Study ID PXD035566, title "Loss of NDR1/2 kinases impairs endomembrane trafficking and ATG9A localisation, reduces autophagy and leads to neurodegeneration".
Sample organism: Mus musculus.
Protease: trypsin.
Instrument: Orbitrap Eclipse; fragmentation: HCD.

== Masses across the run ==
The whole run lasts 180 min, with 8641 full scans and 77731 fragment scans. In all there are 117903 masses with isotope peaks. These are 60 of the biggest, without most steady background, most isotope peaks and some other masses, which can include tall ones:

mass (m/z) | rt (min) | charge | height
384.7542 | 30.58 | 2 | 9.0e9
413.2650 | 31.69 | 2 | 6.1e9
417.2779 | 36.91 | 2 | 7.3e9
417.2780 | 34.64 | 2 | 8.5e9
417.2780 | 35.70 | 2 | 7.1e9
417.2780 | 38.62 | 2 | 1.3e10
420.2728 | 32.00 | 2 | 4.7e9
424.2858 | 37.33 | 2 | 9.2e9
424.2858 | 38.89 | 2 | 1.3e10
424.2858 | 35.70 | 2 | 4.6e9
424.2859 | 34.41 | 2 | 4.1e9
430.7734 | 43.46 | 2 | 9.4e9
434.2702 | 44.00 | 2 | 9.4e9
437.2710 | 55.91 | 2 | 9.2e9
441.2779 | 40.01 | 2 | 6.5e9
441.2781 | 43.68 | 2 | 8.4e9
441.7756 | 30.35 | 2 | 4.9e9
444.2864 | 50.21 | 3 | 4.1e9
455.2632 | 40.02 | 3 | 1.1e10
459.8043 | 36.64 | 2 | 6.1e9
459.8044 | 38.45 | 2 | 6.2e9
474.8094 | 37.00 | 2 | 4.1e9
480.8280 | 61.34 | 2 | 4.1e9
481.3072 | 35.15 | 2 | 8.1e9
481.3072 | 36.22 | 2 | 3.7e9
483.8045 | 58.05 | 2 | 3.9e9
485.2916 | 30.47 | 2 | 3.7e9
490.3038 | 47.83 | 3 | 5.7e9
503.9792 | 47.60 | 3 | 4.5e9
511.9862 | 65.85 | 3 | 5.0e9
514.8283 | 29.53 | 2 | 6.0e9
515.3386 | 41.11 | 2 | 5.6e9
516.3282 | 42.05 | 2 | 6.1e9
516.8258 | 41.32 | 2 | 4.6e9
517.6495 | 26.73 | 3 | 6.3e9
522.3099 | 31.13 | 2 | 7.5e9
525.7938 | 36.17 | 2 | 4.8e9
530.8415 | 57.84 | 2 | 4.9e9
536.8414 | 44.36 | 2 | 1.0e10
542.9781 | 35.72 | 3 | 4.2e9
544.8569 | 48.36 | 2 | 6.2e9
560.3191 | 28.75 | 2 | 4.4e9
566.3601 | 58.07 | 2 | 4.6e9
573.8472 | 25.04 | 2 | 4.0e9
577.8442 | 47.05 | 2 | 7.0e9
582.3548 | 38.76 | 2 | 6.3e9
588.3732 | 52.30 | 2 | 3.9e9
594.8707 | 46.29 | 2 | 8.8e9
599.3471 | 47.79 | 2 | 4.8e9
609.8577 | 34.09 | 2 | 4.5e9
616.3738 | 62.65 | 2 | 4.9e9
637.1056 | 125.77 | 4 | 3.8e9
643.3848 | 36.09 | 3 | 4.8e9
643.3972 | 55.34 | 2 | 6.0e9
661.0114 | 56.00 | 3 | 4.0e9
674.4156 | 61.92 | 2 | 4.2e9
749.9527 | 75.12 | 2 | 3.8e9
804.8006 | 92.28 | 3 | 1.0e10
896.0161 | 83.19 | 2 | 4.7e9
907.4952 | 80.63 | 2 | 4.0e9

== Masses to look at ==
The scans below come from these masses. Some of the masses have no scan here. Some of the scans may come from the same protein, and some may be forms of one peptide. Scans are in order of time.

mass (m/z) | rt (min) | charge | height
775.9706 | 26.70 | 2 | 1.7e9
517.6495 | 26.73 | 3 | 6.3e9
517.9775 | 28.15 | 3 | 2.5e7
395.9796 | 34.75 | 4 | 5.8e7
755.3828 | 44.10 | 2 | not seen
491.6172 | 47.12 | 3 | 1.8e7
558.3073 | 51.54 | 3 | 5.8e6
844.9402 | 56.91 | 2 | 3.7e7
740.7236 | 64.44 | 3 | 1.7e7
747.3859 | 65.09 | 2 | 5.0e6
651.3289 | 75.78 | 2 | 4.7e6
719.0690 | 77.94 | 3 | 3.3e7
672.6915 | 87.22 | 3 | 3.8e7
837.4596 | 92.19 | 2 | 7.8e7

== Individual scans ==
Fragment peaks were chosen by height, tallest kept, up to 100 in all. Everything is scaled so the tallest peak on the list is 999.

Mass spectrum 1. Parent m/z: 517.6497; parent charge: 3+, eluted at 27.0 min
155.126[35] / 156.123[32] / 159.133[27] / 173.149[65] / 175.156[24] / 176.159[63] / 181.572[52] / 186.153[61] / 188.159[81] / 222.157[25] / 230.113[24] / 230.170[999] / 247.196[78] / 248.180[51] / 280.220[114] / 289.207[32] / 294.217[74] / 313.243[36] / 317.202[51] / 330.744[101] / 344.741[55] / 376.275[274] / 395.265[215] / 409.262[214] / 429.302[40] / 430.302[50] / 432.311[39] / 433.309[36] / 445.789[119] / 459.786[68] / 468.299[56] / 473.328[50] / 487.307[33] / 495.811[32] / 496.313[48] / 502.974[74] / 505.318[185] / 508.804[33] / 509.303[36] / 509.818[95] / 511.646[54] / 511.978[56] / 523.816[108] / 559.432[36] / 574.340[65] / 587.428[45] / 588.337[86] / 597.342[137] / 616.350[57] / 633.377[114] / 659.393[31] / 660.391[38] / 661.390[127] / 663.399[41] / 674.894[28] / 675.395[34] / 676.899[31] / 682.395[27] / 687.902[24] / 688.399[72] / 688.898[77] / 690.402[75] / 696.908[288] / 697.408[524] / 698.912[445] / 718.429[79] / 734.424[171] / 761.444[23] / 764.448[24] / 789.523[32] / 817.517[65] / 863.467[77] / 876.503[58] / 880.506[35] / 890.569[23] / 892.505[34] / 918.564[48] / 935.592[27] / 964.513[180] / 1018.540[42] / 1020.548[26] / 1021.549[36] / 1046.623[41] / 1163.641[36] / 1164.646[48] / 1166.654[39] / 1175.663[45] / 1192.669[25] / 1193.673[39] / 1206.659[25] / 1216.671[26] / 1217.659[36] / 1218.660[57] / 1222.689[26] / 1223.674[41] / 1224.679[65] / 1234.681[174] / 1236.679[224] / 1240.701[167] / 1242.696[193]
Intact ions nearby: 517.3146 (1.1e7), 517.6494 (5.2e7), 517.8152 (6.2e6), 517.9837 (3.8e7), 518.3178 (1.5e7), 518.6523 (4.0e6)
Rank 1: (tmt)-K(tmt)TETQEK(tmt)
Certainty: confident, 99%
Ion assignments: 376.275 (y1) | 505.318 (y2) | 633.377 (y3) | 734.424 (y4) | 863.467 (y5) | 964.513 (y6) | 587.428 (b1) | 294.217 (b1 2+) | 344.741 (b2 2+) | 817.517 (b3) | 409.262 (b3 2+) | 918.564 (b4) | 459.786 (b4 2+) | 1046.623 (b5) | 523.816 (b5 2+) | 1175.663 (b6) | 588.337 (b6 2+) | 487.307 (y2-H2O) | 616.350 (y3-NH3) | 559.432 (a1) | 789.523 (a3) | 890.569 (a4) | 511.646 (p-H2O 3+) | 511.978 (p-NH3 3+) | 230.170 (cleaved tag)

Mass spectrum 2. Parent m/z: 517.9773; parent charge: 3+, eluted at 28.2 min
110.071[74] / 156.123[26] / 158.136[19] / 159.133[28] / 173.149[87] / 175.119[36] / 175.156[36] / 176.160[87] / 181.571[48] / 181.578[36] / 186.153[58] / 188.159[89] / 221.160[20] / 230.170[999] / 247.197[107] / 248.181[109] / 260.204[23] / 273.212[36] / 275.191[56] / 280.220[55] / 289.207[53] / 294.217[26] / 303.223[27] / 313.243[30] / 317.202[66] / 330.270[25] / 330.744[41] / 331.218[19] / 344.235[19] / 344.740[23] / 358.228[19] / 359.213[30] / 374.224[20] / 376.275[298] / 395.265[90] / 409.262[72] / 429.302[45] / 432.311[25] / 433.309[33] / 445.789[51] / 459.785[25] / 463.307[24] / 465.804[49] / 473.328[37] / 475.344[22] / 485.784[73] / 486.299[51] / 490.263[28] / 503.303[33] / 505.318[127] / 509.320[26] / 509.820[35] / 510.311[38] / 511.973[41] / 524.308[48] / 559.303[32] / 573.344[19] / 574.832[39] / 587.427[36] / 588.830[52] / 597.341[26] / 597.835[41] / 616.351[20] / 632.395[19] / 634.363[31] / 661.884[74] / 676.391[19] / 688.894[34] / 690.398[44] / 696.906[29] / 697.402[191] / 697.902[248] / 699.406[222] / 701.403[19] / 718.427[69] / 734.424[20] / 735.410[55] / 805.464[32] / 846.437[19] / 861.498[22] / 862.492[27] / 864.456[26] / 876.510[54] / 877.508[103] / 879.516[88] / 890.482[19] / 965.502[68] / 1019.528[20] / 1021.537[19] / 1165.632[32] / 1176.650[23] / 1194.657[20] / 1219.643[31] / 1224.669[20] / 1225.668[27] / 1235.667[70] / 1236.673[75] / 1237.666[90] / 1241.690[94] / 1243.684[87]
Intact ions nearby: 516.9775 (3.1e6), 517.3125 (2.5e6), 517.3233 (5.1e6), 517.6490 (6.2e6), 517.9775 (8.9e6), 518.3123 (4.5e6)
Relative to scan 1, this peptide measures about 0.98 Da heavier. The peaks in common include that scan's b1, b1 2+, b2 2+, b3 2+, b4 2+, y1 and y2. Shifted by that mass, divided by the ion's charge: that scan's b5 2+ to 524.308, b6 to 1176.650, b6 2+ to 588.830, y3 to 634.363, y4 to 735.410.
Rank 1: (tmt)-K(tmt)TETQ(deam)EK(tmt)
Certainty: confident, 99%
Ion assignments: 376.275 (y1) | 505.318 (y2) | 634.363 (y3) | 735.410 (y4) | 864.456 (y5) | 965.502 (y6) | 587.427 (b1) | 294.217 (b1 2+) | 344.740 (b2 2+) | 409.262 (b3 2+) | 459.785 (b4 2+) | 524.308 (b5 2+) | 1176.650 (b6) | 588.830 (b6 2+) | 616.351 (y3-H2O) | 846.437 (y5-H2O) | 511.973 (p-H2O 3+) | 230.170 (cleaved tag)

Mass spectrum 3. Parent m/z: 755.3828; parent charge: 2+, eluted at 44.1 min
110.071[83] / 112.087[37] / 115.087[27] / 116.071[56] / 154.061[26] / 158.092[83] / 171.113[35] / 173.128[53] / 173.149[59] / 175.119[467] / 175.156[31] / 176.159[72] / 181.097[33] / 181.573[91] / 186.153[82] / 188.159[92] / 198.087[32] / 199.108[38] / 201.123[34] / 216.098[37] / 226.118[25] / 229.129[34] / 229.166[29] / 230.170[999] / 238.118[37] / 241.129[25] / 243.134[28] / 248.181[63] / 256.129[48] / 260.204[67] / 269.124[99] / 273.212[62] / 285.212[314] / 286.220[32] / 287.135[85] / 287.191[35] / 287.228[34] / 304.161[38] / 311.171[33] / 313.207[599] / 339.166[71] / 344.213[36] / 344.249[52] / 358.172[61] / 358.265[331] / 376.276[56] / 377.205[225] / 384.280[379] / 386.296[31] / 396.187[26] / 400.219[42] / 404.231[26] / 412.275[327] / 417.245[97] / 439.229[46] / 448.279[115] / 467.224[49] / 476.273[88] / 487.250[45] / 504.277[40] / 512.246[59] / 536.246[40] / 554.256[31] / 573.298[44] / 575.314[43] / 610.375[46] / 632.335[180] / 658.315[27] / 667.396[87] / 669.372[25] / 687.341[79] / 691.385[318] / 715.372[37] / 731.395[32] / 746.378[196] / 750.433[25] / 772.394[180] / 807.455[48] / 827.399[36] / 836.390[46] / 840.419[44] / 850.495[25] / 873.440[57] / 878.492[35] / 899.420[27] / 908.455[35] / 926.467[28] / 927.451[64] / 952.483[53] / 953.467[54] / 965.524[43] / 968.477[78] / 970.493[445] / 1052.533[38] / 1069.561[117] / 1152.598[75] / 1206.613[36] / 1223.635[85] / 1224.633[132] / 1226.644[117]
Rank 1: (tmt)-M(ox)VPTGM(ox)GASLER
Certainty: confident, 99%
Ion assignments: 175.119 (y1) | 304.161 (y2) | 417.245 (y3) | 504.277 (y4) | 575.314 (y5) | 632.335 (y6) | 836.390 (y8) | 377.205 (b1) | 476.273 (b2) | 731.395 (b5) | 1206.613 (b10) | 158.092 (y1-NH3) | 287.135 (y2-NH3) | 400.219 (y3-NH3) | 487.250 (y4-NH3) | 715.372 (y7-CH4SO) | 772.394 (y8-CH4SO) | 873.440 (y9-CH4SO) | 970.493 (y10-CH4SO) | 1069.561 (y11-CH4SO) | 412.275 (b2-CH4SO) | 610.375 (b4-CH4SO) | 667.396 (b5-CH4SO) | 448.279 (a2) | 746.378 (p-H2O 2+) | 112.087 (imm R-NH3) | 230.170 (cleaved tag)

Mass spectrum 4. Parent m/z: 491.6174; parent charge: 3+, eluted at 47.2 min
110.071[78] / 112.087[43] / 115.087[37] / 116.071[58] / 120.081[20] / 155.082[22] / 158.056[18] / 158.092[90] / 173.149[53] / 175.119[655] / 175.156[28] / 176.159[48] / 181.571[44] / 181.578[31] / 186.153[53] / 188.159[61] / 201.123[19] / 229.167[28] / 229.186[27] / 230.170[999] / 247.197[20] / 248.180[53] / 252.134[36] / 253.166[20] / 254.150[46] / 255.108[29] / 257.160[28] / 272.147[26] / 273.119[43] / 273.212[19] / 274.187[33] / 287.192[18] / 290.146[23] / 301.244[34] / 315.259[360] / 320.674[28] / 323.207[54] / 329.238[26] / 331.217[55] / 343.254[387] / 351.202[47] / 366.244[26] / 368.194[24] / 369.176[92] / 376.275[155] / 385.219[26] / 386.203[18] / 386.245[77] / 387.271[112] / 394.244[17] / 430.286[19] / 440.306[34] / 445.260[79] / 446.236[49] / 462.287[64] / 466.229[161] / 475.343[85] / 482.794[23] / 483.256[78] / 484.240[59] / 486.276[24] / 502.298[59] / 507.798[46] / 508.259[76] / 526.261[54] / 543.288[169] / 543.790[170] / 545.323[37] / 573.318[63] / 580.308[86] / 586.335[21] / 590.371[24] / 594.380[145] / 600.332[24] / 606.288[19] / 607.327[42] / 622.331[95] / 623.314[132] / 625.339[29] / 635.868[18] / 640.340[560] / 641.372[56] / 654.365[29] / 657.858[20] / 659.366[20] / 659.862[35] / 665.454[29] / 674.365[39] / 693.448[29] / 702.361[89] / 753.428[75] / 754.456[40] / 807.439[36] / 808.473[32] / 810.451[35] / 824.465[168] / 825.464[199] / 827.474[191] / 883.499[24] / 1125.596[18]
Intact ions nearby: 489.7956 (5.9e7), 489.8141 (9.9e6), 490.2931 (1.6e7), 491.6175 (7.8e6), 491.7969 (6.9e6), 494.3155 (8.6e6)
Rank 1: (tmt)-TNQEIRDIVR
Certainty: confident, 99%
Ion assignments: 175.119 (y1) | 274.187 (y2) | 387.271 (y3) | 502.298 (y4) | 386.245 (y6 2+) | 331.217 (b1) | 445.260 (b2) | 573.318 (b3) | 702.361 (b4) | 486.276 (b6 2+) | 543.790 (b7 2+) | 600.332 (b8 2+) | 158.092 (y1-NH3) | 257.160 (y2-NH3) | 641.372 (y5-NH3) | 754.456 (y6-NH3) | 883.499 (y7-NH3) | 1125.596 (y9-NH3) | 545.323 (a3) | 674.365 (a4) | 385.219 (int(IRD)) | 112.087 (imm R-NH3) | 230.170 (cleaved tag)

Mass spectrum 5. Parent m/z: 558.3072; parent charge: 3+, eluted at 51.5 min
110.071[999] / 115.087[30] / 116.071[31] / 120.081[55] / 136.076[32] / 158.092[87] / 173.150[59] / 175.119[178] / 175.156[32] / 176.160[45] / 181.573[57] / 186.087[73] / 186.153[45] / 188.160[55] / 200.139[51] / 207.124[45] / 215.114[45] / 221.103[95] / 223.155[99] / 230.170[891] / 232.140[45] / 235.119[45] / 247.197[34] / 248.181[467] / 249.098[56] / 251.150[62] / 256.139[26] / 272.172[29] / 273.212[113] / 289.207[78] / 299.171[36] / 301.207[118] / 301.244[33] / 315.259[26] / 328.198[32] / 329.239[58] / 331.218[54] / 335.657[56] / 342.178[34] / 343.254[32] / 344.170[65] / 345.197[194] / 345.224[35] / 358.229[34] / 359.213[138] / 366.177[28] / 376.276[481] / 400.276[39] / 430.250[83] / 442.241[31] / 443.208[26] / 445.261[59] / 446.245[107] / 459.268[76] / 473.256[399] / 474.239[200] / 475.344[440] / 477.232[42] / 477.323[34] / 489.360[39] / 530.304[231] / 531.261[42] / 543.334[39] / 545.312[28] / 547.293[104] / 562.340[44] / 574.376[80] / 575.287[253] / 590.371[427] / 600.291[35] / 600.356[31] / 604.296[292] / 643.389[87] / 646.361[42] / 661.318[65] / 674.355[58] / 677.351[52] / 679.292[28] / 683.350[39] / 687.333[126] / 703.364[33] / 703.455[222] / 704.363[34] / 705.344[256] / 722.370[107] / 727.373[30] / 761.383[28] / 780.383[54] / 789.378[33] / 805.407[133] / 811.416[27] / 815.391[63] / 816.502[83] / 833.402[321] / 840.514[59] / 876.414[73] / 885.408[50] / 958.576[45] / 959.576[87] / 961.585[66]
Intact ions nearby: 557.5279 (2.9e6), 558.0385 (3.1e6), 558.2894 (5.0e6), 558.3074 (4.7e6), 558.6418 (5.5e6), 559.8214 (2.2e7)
Rank 1: (tmt)-ENMTQHLDVK(tmt)
Certainty: confident, 99%
Ion assignments: 376.276 (y1) | 475.344 (y2) | 590.371 (y3) | 703.455 (y4) | 840.514 (y5) | 359.213 (b1) | 473.256 (b2) | 604.296 (b3) | 705.344 (b4) | 833.402 (b5) | 687.333 (b4-H2O) | 815.391 (b5-H2O) | 331.218 (a1) | 445.261 (a2) | 677.351 (a4) | 805.407 (a5) | 366.177 (int(HLD)) | 110.071 (imm H) | 230.170 (cleaved tag)

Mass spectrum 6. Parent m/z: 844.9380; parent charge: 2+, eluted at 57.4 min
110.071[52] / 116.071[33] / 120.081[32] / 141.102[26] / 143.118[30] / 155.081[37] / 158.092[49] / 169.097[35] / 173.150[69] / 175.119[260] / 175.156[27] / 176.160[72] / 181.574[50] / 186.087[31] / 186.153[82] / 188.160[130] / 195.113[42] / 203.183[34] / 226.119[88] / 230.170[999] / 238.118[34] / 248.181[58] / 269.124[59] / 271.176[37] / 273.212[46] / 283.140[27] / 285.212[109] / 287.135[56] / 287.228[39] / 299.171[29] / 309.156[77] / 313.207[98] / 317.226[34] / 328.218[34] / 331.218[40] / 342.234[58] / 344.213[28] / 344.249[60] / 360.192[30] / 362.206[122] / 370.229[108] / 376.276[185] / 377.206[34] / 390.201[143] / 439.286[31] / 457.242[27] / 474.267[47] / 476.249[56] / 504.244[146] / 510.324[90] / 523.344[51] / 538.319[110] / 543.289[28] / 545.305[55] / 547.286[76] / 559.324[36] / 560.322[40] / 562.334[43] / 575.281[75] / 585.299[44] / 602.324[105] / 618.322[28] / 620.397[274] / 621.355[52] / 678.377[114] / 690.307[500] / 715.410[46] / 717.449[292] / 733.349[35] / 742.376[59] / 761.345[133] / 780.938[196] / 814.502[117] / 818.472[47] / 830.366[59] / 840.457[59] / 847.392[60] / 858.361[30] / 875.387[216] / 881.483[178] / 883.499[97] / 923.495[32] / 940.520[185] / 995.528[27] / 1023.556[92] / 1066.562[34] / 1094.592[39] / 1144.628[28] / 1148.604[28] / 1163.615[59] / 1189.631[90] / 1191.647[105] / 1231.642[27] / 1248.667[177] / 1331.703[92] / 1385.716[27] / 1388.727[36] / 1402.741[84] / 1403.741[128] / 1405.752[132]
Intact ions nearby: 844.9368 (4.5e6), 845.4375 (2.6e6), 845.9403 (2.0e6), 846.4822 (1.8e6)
Rank 1: (tmt)-C(cam)NADANPPPFK(tmt)
Certainty: probable, 90%
Ion assignments: 376.276 (y1) | 523.344 (y2) | 620.397 (y3) | 717.449 (y4) | 814.502 (y5) | 390.201 (b1) | 504.244 (b2) | 575.281 (b3) | 690.307 (b4) | 761.345 (b5) | 875.387 (b6) | 858.361 (b6-NH3) | 362.206 (a1) | 476.249 (a2) | 547.286 (a3) | 733.349 (a5) | 847.392 (a6) | 283.140 (int(ANP)) | 309.156 (int(NPP)) | 120.081 (imm F) | 230.170 (cleaved tag)

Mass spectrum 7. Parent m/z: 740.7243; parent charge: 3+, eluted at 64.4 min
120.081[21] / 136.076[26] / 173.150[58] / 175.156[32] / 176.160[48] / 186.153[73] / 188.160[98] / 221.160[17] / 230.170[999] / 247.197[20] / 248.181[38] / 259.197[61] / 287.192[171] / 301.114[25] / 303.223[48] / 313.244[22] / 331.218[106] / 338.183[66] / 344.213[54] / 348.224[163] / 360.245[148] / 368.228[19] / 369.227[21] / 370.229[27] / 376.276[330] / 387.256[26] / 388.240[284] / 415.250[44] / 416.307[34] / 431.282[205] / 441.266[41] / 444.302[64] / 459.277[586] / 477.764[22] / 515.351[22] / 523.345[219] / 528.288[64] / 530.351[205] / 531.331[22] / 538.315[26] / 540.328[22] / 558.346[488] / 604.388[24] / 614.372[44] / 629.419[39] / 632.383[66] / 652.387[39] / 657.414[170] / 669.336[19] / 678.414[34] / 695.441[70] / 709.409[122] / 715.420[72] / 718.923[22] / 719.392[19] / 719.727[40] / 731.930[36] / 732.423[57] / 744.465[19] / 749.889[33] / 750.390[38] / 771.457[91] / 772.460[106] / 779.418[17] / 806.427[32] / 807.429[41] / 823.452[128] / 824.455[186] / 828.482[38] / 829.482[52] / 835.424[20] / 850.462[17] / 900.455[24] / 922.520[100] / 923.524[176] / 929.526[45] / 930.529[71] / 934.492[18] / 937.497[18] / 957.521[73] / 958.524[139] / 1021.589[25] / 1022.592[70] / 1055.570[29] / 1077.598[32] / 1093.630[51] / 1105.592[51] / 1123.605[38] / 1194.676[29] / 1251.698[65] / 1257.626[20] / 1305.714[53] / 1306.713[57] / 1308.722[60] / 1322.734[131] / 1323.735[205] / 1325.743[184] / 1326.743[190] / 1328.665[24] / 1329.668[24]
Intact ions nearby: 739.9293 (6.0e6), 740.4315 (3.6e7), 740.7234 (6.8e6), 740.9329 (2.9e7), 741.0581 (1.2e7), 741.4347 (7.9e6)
Rank 1: (tmt)-TLSTM(ox)IASDTSGDYRK(tmt)
Certainty: probable, 90%
Ion assignments: 376.276 (y1) | 695.441 (y3) | 348.224 (y3 2+) | 477.764 (y6 2+) | 1055.570 (y7) | 528.288 (y7 2+) | 1257.626 (y9) | 1328.665 (y10) | 331.218 (b1) | 444.302 (b2) | 531.331 (b3) | 632.383 (b4) | 779.418 (b5) | 515.351 (y2-NH3) | 678.414 (y3-NH3) | 850.462 (y5-NH3) | 937.497 (y6-NH3) | 614.372 (b4-H2O) | 715.420 (b5-CH4SO) | 303.223 (a1) | 416.307 (a2) | 604.388 (a4) | 719.392 (p-CH4SO 3+) | 136.076 (imm Y) | 230.170 (cleaved tag) | 719.727 (p-CH4SO 3+ M+1) | 1329.668 (y10 M+1)
Apparently also in the isolation window: (tmt)-GTAVVNGEFK(tmt) (2+, m/z 740.43): 388.240 (b2) | 459.277 (b3) | 523.345 (y2) | 558.346 (b4) | 652.387 (y3) | 657.414 (b5) | 709.409 (y4) | 771.457 (b6) | 823.452 (y5) | 828.482 (b7) | 922.520 (y6) | 957.521 (b8) | 1021.589 (y7)

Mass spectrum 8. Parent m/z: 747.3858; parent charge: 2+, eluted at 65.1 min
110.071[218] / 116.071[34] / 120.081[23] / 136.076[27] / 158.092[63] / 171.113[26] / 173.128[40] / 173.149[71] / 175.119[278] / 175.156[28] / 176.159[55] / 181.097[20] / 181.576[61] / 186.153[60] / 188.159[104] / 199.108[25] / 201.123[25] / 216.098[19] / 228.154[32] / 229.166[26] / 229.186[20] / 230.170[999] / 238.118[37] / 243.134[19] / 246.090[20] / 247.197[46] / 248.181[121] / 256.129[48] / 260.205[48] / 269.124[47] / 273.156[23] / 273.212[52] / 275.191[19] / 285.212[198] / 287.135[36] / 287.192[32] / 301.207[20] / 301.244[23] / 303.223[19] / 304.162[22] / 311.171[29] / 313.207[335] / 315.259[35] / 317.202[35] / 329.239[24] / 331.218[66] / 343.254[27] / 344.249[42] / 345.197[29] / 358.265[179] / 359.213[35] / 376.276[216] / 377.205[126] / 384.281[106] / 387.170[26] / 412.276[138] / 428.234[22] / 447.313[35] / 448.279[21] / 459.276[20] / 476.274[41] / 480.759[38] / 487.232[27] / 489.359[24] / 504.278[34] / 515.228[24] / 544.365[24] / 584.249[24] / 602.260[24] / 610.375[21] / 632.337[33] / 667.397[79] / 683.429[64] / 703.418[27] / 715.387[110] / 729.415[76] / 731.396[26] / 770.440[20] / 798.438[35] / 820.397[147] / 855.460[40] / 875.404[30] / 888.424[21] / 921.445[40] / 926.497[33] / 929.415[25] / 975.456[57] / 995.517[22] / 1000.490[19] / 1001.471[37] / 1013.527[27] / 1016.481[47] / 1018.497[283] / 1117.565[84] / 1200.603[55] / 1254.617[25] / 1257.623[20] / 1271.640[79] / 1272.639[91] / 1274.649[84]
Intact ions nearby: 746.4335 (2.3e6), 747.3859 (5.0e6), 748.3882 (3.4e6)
Compared with scan 3, the neutral mass is about 15.99 Da lighter. The peaks in common include that scan's b1, b2, b5, y1, y2, y4 and y6. Shifted by that mass: scan 3's y8 to 820.397.
Rank 1: (tmt)-M(ox)VPTGMGASLER
Certainty: confident, 99%
Ion assignments: 175.119 (y1) | 304.162 (y2) | 504.278 (y4) | 632.337 (y6) | 820.397 (y8) | 921.445 (y9) | 1018.497 (y10) | 1117.565 (y11) | 377.205 (b1) | 476.274 (b2) | 731.396 (b5) | 158.092 (y1-NH3) | 287.135 (y2-NH3) | 1000.490 (y10-H2O) | 1001.471 (y10-NH3) | 412.276 (b2-CH4SO) | 610.375 (b4-CH4SO) | 667.397 (b5-CH4SO) | 798.438 (b6-CH4SO) | 855.460 (b7-CH4SO) | 926.497 (b8-CH4SO) | 1013.527 (b9-CH4SO) | 448.279 (a2) | 715.387 (p-CH4SO 2+) | 230.170 (cleaved tag)

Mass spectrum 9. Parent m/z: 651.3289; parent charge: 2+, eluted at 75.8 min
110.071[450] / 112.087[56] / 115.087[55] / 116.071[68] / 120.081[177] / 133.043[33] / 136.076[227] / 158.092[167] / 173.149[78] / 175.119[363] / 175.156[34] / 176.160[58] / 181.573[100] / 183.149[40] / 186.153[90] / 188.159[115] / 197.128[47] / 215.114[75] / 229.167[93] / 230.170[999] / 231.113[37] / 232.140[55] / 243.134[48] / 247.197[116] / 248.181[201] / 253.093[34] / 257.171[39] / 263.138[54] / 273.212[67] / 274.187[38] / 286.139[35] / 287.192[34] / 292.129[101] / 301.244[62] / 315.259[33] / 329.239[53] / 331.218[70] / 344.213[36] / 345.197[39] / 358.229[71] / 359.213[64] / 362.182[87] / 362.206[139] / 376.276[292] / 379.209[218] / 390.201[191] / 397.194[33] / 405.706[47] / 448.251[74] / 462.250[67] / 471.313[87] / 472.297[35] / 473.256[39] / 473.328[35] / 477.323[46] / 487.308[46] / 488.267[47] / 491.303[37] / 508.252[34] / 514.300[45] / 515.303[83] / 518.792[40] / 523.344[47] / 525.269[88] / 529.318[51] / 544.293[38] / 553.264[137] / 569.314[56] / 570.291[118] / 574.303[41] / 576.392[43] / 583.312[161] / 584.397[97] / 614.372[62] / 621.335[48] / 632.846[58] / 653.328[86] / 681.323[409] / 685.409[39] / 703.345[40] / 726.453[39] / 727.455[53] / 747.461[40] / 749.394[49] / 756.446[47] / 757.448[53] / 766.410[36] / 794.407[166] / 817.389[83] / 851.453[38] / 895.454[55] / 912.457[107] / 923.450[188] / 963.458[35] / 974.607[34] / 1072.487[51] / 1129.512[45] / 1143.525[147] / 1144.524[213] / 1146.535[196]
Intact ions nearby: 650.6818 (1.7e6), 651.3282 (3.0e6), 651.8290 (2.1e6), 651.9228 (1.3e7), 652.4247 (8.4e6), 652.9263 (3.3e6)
Rank 1: (tmt)-C(cam)YQLEFGR
Certainty: confident, 99%
Ion assignments: 175.119 (y1) | 232.140 (y2) | 379.209 (y3) | 508.252 (y4) | 621.335 (y5) | 749.394 (y6) | 912.457 (y7) | 390.201 (b1) | 553.264 (b2) | 681.323 (b3) | 794.407 (b4) | 923.450 (b5) | 158.092 (y1-NH3) | 215.114 (y2-NH3) | 362.182 (y3-NH3) | 362.206 (a1) | 525.269 (a2) | 653.328 (a3) | 766.410 (a4) | 895.454 (a5) | 112.087 (imm R-NH3) | 120.081 (imm F) | 133.043 (imm C(cam)) | 136.076 (imm Y) | 230.170 (cleaved tag)

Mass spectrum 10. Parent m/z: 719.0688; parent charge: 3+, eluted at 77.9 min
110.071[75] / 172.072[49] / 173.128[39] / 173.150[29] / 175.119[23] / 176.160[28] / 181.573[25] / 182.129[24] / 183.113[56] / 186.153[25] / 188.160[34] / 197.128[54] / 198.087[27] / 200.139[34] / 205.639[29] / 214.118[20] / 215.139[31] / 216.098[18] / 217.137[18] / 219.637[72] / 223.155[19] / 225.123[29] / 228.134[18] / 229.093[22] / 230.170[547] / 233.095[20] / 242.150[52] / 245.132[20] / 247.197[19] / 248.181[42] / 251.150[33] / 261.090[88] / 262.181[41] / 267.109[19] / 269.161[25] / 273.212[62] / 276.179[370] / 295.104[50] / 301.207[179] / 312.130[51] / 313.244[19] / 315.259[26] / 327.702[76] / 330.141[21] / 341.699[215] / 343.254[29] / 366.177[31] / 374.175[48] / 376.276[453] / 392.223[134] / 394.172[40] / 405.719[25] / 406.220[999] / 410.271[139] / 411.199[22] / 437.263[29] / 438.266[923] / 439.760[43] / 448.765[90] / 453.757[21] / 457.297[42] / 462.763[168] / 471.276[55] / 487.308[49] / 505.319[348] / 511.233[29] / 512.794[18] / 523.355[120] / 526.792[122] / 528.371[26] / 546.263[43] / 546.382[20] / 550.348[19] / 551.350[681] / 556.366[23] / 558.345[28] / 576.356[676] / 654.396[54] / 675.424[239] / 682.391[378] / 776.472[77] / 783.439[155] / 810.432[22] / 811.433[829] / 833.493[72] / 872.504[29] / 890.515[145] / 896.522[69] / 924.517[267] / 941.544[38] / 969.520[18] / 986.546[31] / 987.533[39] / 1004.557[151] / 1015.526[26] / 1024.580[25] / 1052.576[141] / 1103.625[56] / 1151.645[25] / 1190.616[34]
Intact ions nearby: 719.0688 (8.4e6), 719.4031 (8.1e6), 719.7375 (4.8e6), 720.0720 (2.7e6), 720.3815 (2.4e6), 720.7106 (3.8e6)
Rank 1: (tmt)-AHLMEIQVNGGTVAEK(tmt)
Certainty: confident, 99%
Ion assignments: 376.276 (y1) | 505.319 (y2) | 576.356 (y3) | 675.424 (y4) | 776.472 (y5) | 833.493 (y6) | 890.515 (y7) | 1004.557 (y8) | 1103.625 (y9) | 301.207 (b1) | 438.266 (b2) | 219.637 (b2 2+) | 551.350 (b3) | 276.179 (b3 2+) | 682.391 (b4) | 341.699 (b4 2+) | 811.433 (b5) | 406.220 (b5 2+) | 924.517 (b6) | 462.763 (b6 2+) | 1052.576 (b7) | 526.792 (b7 2+) | 1151.645 (b8) | 487.308 (y2-H2O) | 558.345 (y3-H2O) | 872.504 (y7-H2O) | 986.546 (y8-H2O) | 987.533 (y8-NH3) | 453.757 (b6-H2O 2+) | 273.212 (a1) | 410.271 (a2) | 523.355 (a3) | 654.396 (a4) | 783.439 (a5) | 896.522 (a6) | 1024.580 (a7) | 172.072 (int(NG)) | 198.087 (int(GGT-H2O)) | 200.139 (int(QV-CO)) | 214.118 (int(VN)) | 216.098 (int(GGT)) | 217.137 (int(LM-CO)) | 223.155 (int(HL-CO)) | 228.134 (int(QV)) | 229.093 (int(NGG)) | 233.095 (int(ME-CO)) | 242.150 (int(IQ)) | 245.132 (int(LM)) | 251.150 (int(HL)) | 261.090 (int(ME)) | 330.141 (int(NGGT)) | 374.175 (int(LME)) | 511.233 (int(HLME)) | 110.071 (imm H) | 230.170 (cleaved tag)

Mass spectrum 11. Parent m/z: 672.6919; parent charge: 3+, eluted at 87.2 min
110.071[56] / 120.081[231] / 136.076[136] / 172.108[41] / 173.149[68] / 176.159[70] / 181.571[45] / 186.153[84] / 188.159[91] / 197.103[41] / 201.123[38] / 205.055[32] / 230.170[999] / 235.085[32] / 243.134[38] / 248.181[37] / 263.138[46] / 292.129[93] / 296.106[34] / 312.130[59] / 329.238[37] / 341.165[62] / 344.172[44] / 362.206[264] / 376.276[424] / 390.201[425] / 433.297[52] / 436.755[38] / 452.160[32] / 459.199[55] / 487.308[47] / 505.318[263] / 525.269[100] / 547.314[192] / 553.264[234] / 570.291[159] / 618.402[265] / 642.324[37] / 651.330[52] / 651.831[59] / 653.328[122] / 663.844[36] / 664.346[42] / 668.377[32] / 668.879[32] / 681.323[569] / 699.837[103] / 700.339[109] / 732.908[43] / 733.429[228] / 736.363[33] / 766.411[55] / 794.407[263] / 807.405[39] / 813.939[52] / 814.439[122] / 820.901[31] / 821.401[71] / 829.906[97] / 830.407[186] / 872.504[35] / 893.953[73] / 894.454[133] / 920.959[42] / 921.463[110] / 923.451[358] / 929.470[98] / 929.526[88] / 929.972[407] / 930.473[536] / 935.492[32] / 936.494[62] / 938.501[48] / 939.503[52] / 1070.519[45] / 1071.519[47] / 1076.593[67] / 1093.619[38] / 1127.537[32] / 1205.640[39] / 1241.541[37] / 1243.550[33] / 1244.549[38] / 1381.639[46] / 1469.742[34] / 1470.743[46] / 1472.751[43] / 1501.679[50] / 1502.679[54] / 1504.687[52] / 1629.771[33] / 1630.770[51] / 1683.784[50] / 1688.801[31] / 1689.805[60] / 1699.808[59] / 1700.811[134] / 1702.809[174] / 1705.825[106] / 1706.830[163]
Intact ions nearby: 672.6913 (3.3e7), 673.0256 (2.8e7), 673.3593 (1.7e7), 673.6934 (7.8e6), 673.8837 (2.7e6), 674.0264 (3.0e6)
Relative to scan 9, this peptide measures about 714.41 Da heavier. The peaks in common include that scan's b1, b2, b3, b4 and b5. Moved by the same mass: that scan's y3 to 1093.619 (y7 here).
Rank 1: (tmt)-C(cam)YQLEFGRDLEK(tmt)
Certainty: confident, 99%
Ion assignments: 376.276 (y1) | 505.318 (y2) | 618.402 (y3) | 733.429 (y4) | 1093.619 (y7) | 547.314 (y7 2+) | 668.377 (y9 2+) | 813.939 (y11 2+) | 390.201 (b1) | 553.264 (b2) | 681.323 (b3) | 794.407 (b4) | 923.451 (b5) | 1070.519 (b6) | 1127.537 (b7) | 642.324 (b8 2+) | 699.837 (b9 2+) | 820.901 (b11 2+) | 487.308 (y2-H2O) | 872.504 (y5-NH3) | 436.755 (y5-NH3 2+) | 929.526 (y6-NH3) | 1076.593 (y7-NH3) | 1205.640 (y8-NH3) | 1381.639 (b9-NH3) | 362.206 (a1) | 525.269 (a2) | 653.328 (a3) | 766.411 (a4) | 243.134 (int(LE)) | 292.129 (int(YQ)) | 120.081 (imm F) | 136.076 (imm Y) | 230.170 (cleaved tag) | 668.879 (y9 2+ M+1) | 700.339 (b9 2+ M+1) | 1071.519 (b6 M+1)

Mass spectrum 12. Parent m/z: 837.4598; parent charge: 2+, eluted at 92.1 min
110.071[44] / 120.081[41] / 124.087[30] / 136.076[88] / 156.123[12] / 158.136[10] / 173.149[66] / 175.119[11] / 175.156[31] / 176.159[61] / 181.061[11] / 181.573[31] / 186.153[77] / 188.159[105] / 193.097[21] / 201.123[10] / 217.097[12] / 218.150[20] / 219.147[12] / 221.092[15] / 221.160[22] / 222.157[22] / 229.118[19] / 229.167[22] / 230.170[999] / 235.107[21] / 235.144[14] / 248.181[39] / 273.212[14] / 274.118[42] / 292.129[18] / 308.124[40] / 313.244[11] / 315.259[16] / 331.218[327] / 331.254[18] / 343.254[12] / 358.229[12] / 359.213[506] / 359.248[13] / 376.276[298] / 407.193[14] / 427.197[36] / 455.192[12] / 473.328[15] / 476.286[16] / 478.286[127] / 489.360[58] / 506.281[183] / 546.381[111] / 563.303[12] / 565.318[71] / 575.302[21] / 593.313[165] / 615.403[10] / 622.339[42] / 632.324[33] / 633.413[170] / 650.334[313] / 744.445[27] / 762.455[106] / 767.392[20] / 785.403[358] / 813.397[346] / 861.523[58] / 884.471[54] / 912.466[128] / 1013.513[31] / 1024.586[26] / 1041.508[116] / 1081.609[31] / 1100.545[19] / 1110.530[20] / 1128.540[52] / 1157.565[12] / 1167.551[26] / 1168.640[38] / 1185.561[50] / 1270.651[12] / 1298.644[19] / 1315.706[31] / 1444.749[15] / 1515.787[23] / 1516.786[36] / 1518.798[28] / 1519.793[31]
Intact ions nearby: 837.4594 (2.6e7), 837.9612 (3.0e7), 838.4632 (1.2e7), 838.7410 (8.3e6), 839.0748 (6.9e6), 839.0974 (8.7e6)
Rank 1: (tmt)-EFSGYVESGLK(tmt)
Certainty: confident, 99%
Ion assignments: 376.276 (y1) | 489.360 (y2) | 546.381 (y3) | 633.413 (y4) | 762.455 (y5) | 861.523 (y6) | 1024.586 (y7) | 1081.609 (y8) | 1168.640 (y9) | 1315.706 (y10) | 359.213 (b1) | 506.281 (b2) | 593.313 (b3) | 650.334 (b4) | 813.397 (b5) | 912.466 (b6) | 1041.508 (b7) | 1128.540 (b8) | 1185.561 (b9) | 1298.644 (b10) | 359.248 (y1-NH3) | 615.403 (y4-H2O) | 744.445 (y5-H2O) | 575.302 (b3-H2O) | 632.324 (b4-H2O) | 1110.530 (b8-H2O) | 1167.551 (b9-H2O) | 331.218 (a1) | 478.286 (a2) | 565.318 (a3) | 622.339 (a4) | 785.403 (a5) | 884.471 (a6) | 1013.513 (a7) | 1100.545 (a8) | 1157.565 (a9) | 1270.651 (a10) | 193.097 (int(GY-CO)) | 201.123 (int(VE-CO)) | 217.097 (int(FS-H2O)) | 221.092 (int(GY)) | 229.118 (int(VE)) | 235.107 (int(FS)) | 274.118 (int(FSG-H2O)) | 292.129 (int(FSG)) | 308.124 (int(SGY)) | 407.193 (int(SGYV)) | 455.192 (int(FSGY)) | 120.081 (imm F) | 136.076 (imm Y) | 230.170 (cleaved tag)

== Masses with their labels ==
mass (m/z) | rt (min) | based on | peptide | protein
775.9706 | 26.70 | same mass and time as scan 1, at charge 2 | (tmt)-K(tmt)TETQEK(tmt) | Tmsb10 (or a close relative)
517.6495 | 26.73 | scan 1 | (tmt)-K(tmt)TETQEK(tmt) | Tmsb10 (or a close relative)
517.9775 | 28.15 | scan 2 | (tmt)-K(tmt)TETQ(deam)EK(tmt) | Tmsb10 (or a close relative)
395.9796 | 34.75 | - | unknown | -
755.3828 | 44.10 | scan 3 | (tmt)-M(ox)VPTGM(ox)GASLER | Hnrnpm
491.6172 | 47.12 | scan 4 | (tmt)-TNQEIRDIVR | Anxa7
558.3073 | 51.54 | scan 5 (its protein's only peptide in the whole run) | (tmt)-ENMTQHLDVK(tmt) | Atp2b4 (rests on one peptide)
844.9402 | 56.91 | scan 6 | (tmt)-C(cam)NADANPPPFK(tmt) | Nectin3
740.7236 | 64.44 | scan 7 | (tmt)-TLSTM(ox)IASDTSGDYRK(tmt) | Anxa7
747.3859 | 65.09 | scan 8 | (tmt)-M(ox)VPTGMGASLER | Hnrnpm
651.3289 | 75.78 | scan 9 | (tmt)-C(cam)YQLEFGR | Anxa7
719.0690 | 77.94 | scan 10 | (tmt)-AHLMEIQVNGGTVAEK(tmt) | Rpl3
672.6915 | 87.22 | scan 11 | (tmt)-C(cam)YQLEFGRDLEK(tmt) | Anxa7
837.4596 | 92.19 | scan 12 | (tmt)-EFSGYVESGLK(tmt) | Anxa7

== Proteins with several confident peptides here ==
- Scans 4, 7, 9, 11 and 12: 5 peptides of Annexin A7 (Anxa7, Q07076). These scans cover residues 263-284, 373-383 and 440-455 of its 463 residues.